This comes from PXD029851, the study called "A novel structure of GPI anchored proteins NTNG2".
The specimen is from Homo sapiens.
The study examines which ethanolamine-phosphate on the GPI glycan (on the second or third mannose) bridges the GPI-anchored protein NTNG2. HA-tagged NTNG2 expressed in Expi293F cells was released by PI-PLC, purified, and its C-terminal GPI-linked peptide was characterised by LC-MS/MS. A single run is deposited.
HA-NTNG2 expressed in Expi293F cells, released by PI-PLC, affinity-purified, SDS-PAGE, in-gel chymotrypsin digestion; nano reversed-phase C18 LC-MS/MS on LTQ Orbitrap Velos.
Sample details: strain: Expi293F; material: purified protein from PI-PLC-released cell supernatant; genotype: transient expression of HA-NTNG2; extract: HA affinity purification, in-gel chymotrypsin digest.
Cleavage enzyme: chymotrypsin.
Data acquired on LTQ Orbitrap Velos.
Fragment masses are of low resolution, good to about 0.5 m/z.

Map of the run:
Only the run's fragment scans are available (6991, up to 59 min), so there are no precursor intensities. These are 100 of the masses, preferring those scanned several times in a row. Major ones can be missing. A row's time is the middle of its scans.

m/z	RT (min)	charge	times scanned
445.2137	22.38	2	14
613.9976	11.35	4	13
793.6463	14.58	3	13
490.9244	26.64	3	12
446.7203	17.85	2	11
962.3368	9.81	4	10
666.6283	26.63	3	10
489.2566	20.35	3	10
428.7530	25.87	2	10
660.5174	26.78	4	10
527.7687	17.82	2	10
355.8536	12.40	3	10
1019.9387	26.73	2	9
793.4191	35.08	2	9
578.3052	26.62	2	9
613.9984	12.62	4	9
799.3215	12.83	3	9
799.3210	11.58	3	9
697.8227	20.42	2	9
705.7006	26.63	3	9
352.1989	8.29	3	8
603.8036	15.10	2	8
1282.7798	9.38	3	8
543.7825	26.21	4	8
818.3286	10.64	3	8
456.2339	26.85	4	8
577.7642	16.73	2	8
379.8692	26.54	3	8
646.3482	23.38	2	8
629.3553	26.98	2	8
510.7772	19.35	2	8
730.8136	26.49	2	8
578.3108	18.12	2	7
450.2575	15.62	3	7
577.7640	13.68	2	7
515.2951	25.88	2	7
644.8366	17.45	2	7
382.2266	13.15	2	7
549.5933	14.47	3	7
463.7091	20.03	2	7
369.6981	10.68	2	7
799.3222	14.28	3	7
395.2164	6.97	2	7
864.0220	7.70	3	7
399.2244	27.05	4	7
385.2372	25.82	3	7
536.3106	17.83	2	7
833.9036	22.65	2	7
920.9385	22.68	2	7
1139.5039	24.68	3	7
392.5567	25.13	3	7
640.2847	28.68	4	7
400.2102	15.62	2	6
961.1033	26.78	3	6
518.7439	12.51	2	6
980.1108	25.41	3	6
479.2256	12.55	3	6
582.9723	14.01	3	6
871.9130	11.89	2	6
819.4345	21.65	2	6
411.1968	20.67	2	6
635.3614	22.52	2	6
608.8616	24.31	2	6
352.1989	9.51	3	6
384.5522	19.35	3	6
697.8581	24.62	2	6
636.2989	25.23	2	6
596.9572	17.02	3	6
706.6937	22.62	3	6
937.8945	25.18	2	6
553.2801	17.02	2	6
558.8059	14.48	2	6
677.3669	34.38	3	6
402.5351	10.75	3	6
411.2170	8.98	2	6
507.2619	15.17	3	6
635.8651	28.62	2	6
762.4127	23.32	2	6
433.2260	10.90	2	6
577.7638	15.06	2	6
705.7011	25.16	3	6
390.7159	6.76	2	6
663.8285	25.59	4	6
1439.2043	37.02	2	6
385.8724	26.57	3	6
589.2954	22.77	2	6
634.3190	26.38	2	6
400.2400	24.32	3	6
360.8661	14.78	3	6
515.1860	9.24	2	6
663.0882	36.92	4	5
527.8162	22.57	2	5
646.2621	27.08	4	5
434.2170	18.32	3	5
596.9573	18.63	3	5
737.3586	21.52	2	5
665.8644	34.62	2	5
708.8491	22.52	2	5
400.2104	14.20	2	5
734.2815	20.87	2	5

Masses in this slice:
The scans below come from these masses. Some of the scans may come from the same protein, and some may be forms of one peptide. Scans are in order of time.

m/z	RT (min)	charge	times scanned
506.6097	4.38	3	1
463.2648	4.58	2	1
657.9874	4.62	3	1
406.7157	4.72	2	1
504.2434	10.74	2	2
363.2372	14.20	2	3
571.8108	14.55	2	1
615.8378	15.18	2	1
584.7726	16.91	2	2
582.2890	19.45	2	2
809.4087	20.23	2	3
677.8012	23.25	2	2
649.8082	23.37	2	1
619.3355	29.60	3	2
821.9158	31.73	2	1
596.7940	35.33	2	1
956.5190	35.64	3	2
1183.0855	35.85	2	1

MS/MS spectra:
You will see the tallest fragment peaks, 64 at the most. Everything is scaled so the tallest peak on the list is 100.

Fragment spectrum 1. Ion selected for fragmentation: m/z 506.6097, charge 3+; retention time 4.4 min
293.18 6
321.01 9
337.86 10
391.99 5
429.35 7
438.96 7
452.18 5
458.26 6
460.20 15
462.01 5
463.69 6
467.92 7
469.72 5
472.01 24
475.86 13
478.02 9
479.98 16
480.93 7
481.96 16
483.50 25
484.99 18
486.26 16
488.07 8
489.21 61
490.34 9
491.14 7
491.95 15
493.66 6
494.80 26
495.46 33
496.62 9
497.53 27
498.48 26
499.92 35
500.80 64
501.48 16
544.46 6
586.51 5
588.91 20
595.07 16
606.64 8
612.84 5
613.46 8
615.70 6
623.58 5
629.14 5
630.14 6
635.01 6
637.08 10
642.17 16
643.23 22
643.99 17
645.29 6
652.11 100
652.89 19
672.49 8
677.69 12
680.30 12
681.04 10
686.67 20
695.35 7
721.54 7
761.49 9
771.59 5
Putative peptide: SQNTKRESGRKVQ (confident)
Source protein: T-complex protein 1 subunit gamma (CCT3, P49368)
What each peak is: y6++ = 337.86, y9++ = 544.46, y10++ = 595.07, y11++ = 652.11, b9++ = 494.80, b11++ = 637.08, b12++ = 686.67, prec-H2O+++ = 500.80

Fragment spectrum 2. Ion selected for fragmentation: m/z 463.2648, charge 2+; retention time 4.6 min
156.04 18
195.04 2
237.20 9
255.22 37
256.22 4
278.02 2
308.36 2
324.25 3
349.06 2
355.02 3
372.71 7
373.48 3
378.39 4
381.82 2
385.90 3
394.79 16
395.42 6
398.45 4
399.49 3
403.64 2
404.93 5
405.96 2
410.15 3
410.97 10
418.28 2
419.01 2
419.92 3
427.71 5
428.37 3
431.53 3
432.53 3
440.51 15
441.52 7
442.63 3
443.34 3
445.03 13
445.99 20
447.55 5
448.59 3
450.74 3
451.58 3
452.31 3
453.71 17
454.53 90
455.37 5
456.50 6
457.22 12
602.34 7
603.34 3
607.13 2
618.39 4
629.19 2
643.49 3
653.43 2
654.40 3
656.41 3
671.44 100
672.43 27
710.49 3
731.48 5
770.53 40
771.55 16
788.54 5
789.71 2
Putative peptide: IRKASDVH (confident)
Source protein: Pyruvate kinase PKM (PKM, P14618)
What each peak is: y1 = 156.04, y2 = 255.22, y4 = 457.22, y6 = 656.41, b6 = 671.44, b7 = 770.53, y2-H2O = 237.20, b4-NH3 = 452.31, b6-H2O = 653.43, b6-NH3 = 654.40, prec-H2O++ = 454.53, b6 13C = 672.43, b7 13C = 771.55

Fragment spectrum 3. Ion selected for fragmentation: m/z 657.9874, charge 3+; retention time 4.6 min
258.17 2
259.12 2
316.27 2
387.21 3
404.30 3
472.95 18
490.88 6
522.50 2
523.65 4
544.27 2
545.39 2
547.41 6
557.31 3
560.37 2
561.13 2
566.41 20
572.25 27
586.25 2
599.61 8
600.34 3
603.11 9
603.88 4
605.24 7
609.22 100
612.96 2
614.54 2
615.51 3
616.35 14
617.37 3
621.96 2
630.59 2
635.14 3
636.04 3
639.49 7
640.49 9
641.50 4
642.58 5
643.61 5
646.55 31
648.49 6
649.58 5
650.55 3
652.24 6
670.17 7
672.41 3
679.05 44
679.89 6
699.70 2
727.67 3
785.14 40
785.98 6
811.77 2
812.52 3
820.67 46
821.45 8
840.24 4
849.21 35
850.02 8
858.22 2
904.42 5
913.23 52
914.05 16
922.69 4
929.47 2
Putative peptide: KKKGDDQSRQGGAPDAGQE (confident)
Source protein: T-complex protein 1 subunit gamma (CCT3, P49368)
What each peak is: y4 = 404.30, y6 = 616.35, y10 = 929.47, b5 = 557.31, b6 = 672.41, b13++ = 679.05, b15++ = 785.14, b16++ = 820.67, b17++ = 849.21, b17+++ = 566.41, b18++ = 913.23, b18+++ = 609.22, b18-H2O+++ = 603.11, y6 13C = 617.37

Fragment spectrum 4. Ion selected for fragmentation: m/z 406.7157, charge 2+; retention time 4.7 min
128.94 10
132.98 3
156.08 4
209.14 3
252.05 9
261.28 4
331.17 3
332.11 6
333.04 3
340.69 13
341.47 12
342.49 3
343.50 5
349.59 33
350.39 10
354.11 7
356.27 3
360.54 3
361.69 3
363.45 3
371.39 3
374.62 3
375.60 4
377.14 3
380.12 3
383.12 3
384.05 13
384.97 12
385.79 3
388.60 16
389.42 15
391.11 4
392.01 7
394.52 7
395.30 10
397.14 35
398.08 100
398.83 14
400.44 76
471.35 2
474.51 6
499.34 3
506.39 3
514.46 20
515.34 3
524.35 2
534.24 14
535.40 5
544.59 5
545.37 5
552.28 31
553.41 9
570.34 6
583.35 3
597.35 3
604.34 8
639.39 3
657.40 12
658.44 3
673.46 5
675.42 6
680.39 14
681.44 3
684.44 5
Putative peptide: HAETIKN (confident)
Source protein: Pyruvate kinase PKM (PKM, P14618)
What each peak is: y1 = 132.98, y2 = 261.28, y5 = 604.34, y6 = 675.42, b2 = 209.14, b5 = 552.28, b6 = 680.39, b6++ = 340.69, y3-H2O = 356.27, y6-H2O = 657.40, b5-H2O = 534.24, prec-H2O++ = 398.08, b5-H2O 13C = 535.40, b5 13C = 553.41, b6 13C = 681.44

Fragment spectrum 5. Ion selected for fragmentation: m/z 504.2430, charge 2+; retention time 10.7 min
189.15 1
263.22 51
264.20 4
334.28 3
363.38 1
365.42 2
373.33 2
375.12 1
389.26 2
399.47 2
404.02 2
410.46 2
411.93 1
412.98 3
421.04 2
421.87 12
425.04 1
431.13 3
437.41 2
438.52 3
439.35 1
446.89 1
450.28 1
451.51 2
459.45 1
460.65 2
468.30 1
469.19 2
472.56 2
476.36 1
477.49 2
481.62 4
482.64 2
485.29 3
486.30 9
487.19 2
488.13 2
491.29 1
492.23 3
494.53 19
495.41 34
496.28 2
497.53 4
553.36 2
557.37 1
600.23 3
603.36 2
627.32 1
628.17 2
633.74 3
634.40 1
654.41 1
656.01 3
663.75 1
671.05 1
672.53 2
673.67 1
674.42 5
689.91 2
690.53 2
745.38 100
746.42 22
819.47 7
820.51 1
Putative peptide: STEERAAPF (confident)
Source protein: Inorganic pyrophosphatase (PPA1, Q15181)
What each peak is: y2 = 263.22, y3 = 334.28, y6 = 690.53, y7 = 819.47, y7++ = 410.46, b6 = 674.42, b7 = 745.38, b8++ = 421.87, prec-H2O++ = 495.41, b7 13C = 746.42, y7 13C = 820.51

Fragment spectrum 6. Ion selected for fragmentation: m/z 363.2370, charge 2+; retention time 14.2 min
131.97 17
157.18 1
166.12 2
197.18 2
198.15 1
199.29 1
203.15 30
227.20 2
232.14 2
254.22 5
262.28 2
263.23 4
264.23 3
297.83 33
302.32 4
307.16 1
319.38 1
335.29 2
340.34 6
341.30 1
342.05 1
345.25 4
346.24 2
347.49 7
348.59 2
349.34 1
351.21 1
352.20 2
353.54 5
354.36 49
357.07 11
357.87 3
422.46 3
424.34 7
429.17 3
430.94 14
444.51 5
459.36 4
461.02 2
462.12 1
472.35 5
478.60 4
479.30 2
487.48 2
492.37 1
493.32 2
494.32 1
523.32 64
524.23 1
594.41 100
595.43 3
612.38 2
Putative peptide: RPVAVAL (confident)
Source protein: Pyruvate kinase PKM (PKM, P14618)
What each peak is: y1 = 131.97, y2 = 203.15, y3 = 302.32, y5 = 472.35, b2 = 254.22, b4 = 424.34, b5 = 523.32, b6 = 594.41, b6++ = 297.83, prec-H2O++ = 354.36, b5 13C = 524.23, b6 13C = 595.43

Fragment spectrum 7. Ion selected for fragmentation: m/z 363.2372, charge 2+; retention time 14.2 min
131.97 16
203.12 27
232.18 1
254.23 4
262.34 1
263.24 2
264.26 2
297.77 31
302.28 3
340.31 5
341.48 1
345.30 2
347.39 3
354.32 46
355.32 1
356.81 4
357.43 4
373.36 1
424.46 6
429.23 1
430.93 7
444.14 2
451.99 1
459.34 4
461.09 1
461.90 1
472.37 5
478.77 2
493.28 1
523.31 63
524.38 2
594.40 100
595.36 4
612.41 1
Same precursor as scan 6 and at about the same time. Shared peaks include that scan's b4, b5, b6, b6++, y1, y2, y3 and y5.
Putative peptide: RPVAVAL (confident)
Source protein: Pyruvate kinase PKM (PKM, P14618)
What each peak is: y1 = 131.97, y2 = 203.12, y3 = 302.28, y5 = 472.37, b2 = 254.23, b4 = 424.46, b5 = 523.31, b6 = 594.40, b6++ = 297.77, prec-H2O++ = 354.32, b5 13C = 524.38, b6 13C = 595.36

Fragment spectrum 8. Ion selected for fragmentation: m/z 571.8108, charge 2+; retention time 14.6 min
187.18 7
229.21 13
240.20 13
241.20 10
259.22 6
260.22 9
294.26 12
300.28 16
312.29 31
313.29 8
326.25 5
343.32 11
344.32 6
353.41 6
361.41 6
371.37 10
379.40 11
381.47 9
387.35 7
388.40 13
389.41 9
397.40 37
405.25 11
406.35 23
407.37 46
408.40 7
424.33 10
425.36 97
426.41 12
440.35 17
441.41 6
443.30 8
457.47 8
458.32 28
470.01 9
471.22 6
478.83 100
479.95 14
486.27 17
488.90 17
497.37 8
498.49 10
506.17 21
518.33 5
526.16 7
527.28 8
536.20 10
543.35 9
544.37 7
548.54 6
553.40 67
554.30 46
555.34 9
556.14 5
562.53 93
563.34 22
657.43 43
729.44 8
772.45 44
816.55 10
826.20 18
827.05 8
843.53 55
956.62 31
Putative peptide: SVIADPRGNTL (fairly confident)
Source protein: Endoplasmin (HSP90B1, P14625)
What each peak is: y6 = 657.43, y7 = 772.45, y8 = 843.53, y9 = 956.62, y9++ = 478.83, b2 = 187.18, b3 = 300.28, b4 = 371.37, b5 = 486.27, y5-NH3 = 543.35, b4-H2O = 353.41, a4 = 343.32, a5 = 458.32, prec-H2O++ = 562.53

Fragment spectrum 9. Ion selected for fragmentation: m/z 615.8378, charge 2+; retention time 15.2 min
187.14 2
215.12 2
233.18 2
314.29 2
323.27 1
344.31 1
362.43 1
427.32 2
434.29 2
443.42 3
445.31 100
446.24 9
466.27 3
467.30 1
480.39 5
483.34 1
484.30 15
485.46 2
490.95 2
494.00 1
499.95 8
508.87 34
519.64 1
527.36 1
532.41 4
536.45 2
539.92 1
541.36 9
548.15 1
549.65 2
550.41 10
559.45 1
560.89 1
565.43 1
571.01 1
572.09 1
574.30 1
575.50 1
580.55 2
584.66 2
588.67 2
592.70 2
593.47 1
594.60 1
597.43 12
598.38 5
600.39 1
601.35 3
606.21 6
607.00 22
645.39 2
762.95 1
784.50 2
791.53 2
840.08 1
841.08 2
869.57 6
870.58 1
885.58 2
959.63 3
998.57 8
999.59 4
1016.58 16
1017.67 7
Putative peptide: TIGPASRSVETL (confident)
Source protein: Pyruvate kinase PKM (PKM, P14618)
What each peak is: y9 = 959.63, y9++ = 480.39, y10 = 1016.58, y10++ = 508.87, b9 = 869.57, b10 = 998.57, b11++ = 550.41, y4-H2O = 443.42, b11-H2O++ = 541.36, a2 = 187.14, b10++ or y10-H2O++ = 499.95, prec-H2O++ = 607.00, b9 13C = 870.58, y10 13C = 1017.67

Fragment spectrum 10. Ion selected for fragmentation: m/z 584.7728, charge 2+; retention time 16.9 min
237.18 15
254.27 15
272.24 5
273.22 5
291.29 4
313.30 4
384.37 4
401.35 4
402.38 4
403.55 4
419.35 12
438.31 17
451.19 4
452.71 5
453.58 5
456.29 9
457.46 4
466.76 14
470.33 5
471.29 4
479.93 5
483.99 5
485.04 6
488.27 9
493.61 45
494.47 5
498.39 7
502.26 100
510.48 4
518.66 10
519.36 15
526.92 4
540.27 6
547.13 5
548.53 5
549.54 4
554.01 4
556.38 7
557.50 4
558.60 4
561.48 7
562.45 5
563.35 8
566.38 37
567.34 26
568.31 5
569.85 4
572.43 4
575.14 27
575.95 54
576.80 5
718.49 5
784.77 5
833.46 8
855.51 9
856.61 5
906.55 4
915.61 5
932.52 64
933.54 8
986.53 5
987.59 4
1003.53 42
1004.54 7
Putative peptide: DFQRGNDVAF (confident)
Source protein: Galectin-3 (LGALS3, P17931)
What each peak is: y2 = 237.18, y4 = 451.19, y8 = 906.55, b6 = 718.49, b7 = 833.46, b8 = 932.52, b8++ = 466.76, b9 = 1003.53, b9++ = 502.26, b9-NH3 = 986.53, a4 = 519.36, prec-H2O++ = 575.95, b8 13C = 933.54, b9 13C = 1004.54

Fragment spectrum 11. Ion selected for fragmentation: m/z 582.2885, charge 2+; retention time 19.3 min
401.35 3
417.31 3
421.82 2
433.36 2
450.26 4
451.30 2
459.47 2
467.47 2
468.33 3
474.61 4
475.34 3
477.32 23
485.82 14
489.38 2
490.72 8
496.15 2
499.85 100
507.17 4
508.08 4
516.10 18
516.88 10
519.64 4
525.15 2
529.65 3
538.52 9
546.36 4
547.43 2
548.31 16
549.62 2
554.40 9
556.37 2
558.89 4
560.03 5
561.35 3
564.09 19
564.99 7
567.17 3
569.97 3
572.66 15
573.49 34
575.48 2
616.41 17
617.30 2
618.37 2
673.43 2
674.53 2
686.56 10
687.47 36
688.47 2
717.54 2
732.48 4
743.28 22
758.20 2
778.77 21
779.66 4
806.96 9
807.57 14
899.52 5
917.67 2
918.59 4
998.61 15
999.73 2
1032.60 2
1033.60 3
Putative peptide: DSRTGVAPDVF (confident)
Source protein: Hydroxymethylglutaryl-CoA synthase, cytoplasmic (HMGCS1, Q01581)
What each peak is: y4 = 477.32, y5 = 548.31, b6 = 616.41, b7 = 687.47, b9 = 899.52, b10 = 998.61, b10++ = 499.85, prec-H2O++ = 573.49, b6 13C = 617.30, b7 13C = 688.47, b10 13C = 999.73

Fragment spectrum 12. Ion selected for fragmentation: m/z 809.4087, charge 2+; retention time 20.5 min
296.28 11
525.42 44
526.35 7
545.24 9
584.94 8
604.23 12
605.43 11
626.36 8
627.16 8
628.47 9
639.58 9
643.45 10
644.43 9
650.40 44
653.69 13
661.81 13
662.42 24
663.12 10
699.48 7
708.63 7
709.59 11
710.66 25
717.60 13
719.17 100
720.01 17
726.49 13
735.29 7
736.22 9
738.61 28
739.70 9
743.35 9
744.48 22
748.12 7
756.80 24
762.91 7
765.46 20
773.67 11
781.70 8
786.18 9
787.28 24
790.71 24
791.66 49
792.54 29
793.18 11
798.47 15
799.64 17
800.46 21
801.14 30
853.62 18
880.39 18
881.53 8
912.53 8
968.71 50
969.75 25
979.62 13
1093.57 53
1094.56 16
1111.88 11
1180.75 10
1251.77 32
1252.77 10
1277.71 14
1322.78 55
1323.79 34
Putative peptide: KVIAINVDDPDAANY (confident)
Source protein: Inorganic pyrophosphatase (PPA1, Q15181)
What each peak is: y2 = 296.28, y6 = 650.40, y7 = 765.46, y8 = 880.39, y9 = 979.62, y10 = 1093.57, y12 = 1277.71, b5 = 525.42, b6 = 639.58, b7 = 738.61, b8 = 853.62, b9 = 968.71, b11 = 1180.75, b12 = 1251.77, b12++ = 626.36, b13 = 1322.78, b14++ = 719.17, prec-H2O++ = 800.46, b5 13C = 526.35, b7 13C = 739.70, y8 13C = 881.53, b9 13C = 969.75, y10 13C = 1094.56, b12 13C = 1252.77, b13 13C = 1323.79

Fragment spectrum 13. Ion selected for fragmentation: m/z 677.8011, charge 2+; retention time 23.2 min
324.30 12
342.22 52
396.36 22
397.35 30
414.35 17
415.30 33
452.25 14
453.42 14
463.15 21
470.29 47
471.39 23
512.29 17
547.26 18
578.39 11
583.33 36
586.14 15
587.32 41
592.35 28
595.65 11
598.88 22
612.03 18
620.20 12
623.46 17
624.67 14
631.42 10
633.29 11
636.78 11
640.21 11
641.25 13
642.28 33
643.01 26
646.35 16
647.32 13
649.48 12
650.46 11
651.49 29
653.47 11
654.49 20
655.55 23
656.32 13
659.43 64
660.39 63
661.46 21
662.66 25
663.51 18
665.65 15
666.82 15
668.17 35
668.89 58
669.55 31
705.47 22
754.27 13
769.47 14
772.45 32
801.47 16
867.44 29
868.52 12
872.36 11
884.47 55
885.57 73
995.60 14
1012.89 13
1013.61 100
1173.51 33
Putative peptide: SVGNIDDALQC[+57.0215]Y (confident)
Source protein: Stress-induced-phosphoprotein 1 (STIP1, P31948)
What each peak is: y2 = 342.22, y3 = 470.29, y4 = 583.33, y5 = 654.49, y6 = 769.47, y7 = 884.47, b5 = 471.39, b8 = 772.45, b9 = 885.57, b10 = 1013.61, b11 = 1173.51, y2-H2O = 324.30, y3-H2O = 452.25, b5-H2O = 453.42, b10-H2O = 995.60, y7-NH3 or b9-H2O = 867.44, prec-H2O++ = 668.89

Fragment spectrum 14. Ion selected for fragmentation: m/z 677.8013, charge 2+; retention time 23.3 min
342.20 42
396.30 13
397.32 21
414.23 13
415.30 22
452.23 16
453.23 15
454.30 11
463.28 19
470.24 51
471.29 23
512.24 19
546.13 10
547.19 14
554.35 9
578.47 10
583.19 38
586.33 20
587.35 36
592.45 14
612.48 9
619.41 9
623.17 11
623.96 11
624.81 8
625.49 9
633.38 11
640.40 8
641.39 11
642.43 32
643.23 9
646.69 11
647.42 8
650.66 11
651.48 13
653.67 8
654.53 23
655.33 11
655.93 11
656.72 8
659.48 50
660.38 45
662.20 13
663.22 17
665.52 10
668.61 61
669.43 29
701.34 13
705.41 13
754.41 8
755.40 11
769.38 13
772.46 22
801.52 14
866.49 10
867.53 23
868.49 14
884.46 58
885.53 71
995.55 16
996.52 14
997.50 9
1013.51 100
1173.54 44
Same precursor as scan 13 and at about the same time. Shared peaks include that scan's b9, b10, b11, y2, y3, y4, y6 and y7.
Putative peptide: SVGNIDDALQC[+57.0215]Y (confident)
Source protein: Stress-induced-phosphoprotein 1 (STIP1, P31948)
What each peak is: y2 = 342.20, y3 = 470.24, y4 = 583.19, y6 = 769.38, y7 = 884.46, y8 = 997.50, b5 = 471.29, b6 = 586.33, b7 = 701.34, b8 = 772.46, b9 = 885.53, b10 = 1013.51, b11 = 1173.54, y3-H2O = 452.23, b8-H2O = 754.41, b8-NH3 = 755.40, b9-H2O = 867.53, b10-H2O = 995.55, prec-H2O++ = 668.61

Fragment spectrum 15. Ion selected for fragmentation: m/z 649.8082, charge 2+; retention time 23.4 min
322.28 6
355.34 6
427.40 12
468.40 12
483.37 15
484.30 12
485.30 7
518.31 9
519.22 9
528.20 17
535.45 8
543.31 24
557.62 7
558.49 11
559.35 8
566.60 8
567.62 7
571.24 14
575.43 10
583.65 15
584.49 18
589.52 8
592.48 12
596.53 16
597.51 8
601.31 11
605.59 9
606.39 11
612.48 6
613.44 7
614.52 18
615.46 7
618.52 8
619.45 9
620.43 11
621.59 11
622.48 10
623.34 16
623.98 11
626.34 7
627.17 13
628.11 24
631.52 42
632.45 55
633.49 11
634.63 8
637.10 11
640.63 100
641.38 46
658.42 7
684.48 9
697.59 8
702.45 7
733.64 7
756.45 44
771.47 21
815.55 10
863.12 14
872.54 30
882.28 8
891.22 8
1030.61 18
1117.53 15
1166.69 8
Putative peptide: GISGDIDLTSASY (confident)
Source protein: Galectin-3 (LGALS3, P17931)
What each peak is: y4 = 427.40, y5 = 528.20, y7 = 756.45, b6 = 543.31, b7 = 658.42, b8 = 771.47, b9 = 872.54, b11 = 1030.61, b12 = 1117.53, y3-H2O = 322.28, y6-H2O = 623.34, prec-H2O++ = 640.63

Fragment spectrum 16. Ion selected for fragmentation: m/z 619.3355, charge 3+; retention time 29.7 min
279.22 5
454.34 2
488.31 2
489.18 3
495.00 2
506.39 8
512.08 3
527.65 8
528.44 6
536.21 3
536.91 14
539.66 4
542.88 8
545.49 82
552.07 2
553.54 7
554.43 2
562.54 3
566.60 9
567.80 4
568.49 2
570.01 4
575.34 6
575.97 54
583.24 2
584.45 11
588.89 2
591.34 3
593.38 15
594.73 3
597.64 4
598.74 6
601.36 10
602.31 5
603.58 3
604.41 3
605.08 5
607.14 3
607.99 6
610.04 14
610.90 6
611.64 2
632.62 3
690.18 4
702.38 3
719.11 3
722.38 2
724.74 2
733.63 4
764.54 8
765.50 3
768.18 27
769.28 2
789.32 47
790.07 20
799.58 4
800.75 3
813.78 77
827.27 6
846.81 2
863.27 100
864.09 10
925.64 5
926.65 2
Putative peptide: ARVEKIPGGIIEDSC[+57.0215]VL (confident)
Source protein: T-complex protein 1 subunit gamma (CCT3, P49368)
What each peak is: y5 = 593.38, y6 = 722.38, b5 = 584.45, b15++ = 813.78, b15+++ = 542.88, b16++ = 863.27, b16+++ = 575.97

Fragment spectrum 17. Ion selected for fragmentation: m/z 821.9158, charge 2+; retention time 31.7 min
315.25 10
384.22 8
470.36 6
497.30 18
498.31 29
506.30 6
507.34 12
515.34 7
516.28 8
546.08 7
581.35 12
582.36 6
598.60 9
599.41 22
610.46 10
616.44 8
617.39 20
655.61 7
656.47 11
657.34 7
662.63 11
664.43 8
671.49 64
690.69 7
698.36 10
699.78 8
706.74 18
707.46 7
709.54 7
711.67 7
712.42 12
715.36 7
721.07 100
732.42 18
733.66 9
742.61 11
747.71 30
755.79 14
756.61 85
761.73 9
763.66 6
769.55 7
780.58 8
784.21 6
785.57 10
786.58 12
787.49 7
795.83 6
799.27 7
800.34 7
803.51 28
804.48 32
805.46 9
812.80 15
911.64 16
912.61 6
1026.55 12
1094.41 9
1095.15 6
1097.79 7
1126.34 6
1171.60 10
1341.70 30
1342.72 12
Putative peptide: NAEAC[+57.0215]WPKDVGIVAL (confident)
Source protein: Hydroxymethylglutaryl-CoA synthase, cytoplasmic (HMGCS1, Q01581)
What each peak is: y9 = 911.64, y10 = 1097.79, b3 = 315.25, b5 = 546.08, b6 = 732.42, b10 = 1171.60, b12 = 1341.70, b12++ = 671.49, b13++ = 721.07, b14++ = 756.61, b6-NH3 = 715.36, prec-H2O++ = 812.80, y9 13C = 912.61, b12 13C = 1342.72

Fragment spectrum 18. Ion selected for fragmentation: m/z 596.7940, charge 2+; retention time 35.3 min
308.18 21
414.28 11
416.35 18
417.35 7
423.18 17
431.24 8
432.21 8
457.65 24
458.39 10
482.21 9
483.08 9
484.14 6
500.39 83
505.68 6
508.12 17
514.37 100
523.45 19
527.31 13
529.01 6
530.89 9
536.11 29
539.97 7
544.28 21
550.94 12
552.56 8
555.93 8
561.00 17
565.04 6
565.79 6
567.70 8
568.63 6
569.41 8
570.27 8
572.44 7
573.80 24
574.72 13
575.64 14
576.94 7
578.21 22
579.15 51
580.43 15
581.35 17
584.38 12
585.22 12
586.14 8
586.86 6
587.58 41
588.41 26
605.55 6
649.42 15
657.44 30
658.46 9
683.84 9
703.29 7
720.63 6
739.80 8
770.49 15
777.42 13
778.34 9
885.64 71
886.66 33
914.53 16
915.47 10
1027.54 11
Putative peptide: FC[+57.0215]DILQHIF (confident)
Source protein: Exportin-1 (XPO1, O14980)
What each peak is: y3 = 416.35, y4 = 544.28, y5 = 657.44, y6 = 770.49, y7 = 885.64, y8++ = 523.45, b2 = 308.18, b3 = 423.18, b4 = 536.11, b5 = 649.42, b6 = 777.42, b7 = 914.53, b8 = 1027.54, y4-NH3 = 527.31, b8++ or y8-H2O++ = 514.37, prec-H2O++ = 587.58, y5 13C = 658.46, y7 13C = 886.66, b7 13C = 915.47

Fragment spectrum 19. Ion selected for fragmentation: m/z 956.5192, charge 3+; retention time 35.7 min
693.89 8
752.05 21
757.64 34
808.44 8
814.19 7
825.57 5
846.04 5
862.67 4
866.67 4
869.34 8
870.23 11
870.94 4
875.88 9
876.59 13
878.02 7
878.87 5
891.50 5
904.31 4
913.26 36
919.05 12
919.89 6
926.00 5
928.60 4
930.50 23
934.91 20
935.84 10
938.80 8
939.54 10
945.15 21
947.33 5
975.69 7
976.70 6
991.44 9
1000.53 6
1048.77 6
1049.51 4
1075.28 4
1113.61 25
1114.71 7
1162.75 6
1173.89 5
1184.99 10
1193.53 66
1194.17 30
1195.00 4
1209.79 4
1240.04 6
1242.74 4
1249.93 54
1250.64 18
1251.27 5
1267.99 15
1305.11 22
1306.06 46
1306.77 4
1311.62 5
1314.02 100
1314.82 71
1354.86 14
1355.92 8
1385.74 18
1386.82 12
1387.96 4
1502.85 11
Putative peptide: IQQLC[+57.0215]EDIIQLKPDVVITEKGISDL (confident)
Source protein: T-complex protein 1 subunit gamma (CCT3, P49368)
What each peak is: y8 = 862.67, y9 = 975.69, y13 = 1385.74, y14++ = 757.64, y15++ = 814.19, y16++ = 878.02, y17++ = 934.91, y18++ = 991.44, y19++ = 1048.77, y21++ = 1193.53, y22++ = 1249.93, y23++ = 1314.02, y24+++ = 919.05, b8 = 1000.53, b9 = 1113.61, b11 = 1354.86, b16++ = 947.33, b22++ = 1267.99, b7-H2O or y16-H2O++ = 869.34, b9 13C = 1114.71, b11 13C = 1355.92, y13 13C = 1386.82

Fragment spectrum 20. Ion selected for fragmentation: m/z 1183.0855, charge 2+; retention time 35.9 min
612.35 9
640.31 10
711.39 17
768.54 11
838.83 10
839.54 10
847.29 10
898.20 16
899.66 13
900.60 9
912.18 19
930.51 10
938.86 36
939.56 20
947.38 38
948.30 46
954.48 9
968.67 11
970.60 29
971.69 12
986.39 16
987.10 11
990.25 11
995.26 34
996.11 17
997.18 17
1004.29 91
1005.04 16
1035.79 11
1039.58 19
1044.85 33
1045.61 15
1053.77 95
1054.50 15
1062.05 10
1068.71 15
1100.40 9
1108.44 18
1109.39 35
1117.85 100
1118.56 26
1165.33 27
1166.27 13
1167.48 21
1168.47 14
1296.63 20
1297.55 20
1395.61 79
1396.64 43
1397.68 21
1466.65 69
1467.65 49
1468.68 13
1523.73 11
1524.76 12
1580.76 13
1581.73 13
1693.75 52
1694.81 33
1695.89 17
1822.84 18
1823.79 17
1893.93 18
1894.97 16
Putative peptide: VGTNNHENTAEEVAGGIEAIVQL (confident)
Source protein: Platelet-activating factor acetylhydrolase IB subunit alpha2 (PAFAH1B2, P68402)
What each peak is: y9 = 899.66, y10 = 970.60, y20++ = 1054.50, b11 = 1167.48, b12 = 1296.63, b13 = 1395.61, b14 = 1466.65, b15 = 1523.73, b16 = 1580.76, b17 = 1693.75, b18 = 1822.84, b19 = 1893.93, b19++ = 947.38, b20++ = 1004.29, b22++ = 1117.85, y7-NH3 = 768.54, y9 13C = 900.60, y10 13C = 971.69, b11 13C = 1168.47, b12 13C = 1297.55, b13 13C = 1396.64, b14 13C = 1467.65, b15 13C = 1524.76, b16 13C = 1581.73, b17 13C = 1694.81, b18 13C = 1823.79, b19 13C = 1894.97

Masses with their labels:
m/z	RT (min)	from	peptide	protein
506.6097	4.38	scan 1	SQNTKRESGRKVQ	CCT3
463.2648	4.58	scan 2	IRKASDVH	PKM
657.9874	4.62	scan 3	KKKGDDQSRQGGAPDAGQE	CCT3
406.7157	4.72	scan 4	HAETIKN	PKM
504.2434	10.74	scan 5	STEERAAPF	PPA1
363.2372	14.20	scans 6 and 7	RPVAVAL	PKM
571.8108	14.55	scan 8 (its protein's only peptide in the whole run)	SVIADPRGNTL	HSP90B1 (rests on one peptide)
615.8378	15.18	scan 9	TIGPASRSVETL	PKM
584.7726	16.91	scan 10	DFQRGNDVAF	LGALS3
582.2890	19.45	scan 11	DSRTGVAPDVF	HMGCS1
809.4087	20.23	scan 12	KVIAINVDDPDAANY	PPA1
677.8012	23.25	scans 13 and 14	SVGNIDDALQC[+57.0215]Y	STIP1
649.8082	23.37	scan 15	GISGDIDLTSASY	LGALS3
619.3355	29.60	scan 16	ARVEKIPGGIIEDSC[+57.0215]VL	CCT3
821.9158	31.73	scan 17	NAEAC[+57.0215]WPKDVGIVAL	HMGCS1
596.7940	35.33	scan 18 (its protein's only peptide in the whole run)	FC[+57.0215]DILQHIF	XPO1 (rests on one peptide)
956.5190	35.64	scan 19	IQQLC[+57.0215]EDIIQLKPDVVITEKGISDL	CCT3
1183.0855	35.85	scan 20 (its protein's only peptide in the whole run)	VGTNNHENTAEEVAGGIEAIVQL	PAFAH1B2 (rests on one peptide)

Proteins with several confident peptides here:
- Scans 1, 3, 16 and 19: 4 peptides of T-complex protein 1 subunit gamma (CCT3, P49368). These scans cover residues 11-23, 199-215, 275-299 and 527-545 of its 545 residues.
- Scans 2, 4, 6, 7 and 9: 4 peptides of Pyruvate kinase PKM (PKM, P14618). These scans cover residues 50-61, 84-90, 106-112 and 245-252 of its 531 residues.
- Scans 5 and 12: 2 peptides of Inorganic pyrophosphatase (PPA1, Q15181). These scans cover residues 5-13 and 155-169 of its 289 residues.
- Scans 10 and 15: 2 peptides of Galectin-3 (LGALS3, P17931). These scans cover residues 148-157 and 235-247 of its 250 residues.
- Scans 11 and 17: 2 peptides of Hydroxymethylglutaryl-CoA synthase, cytoplasmic (HMGCS1, Q01581). These scans cover residues 8-22 and 413-423 of its 520 residues.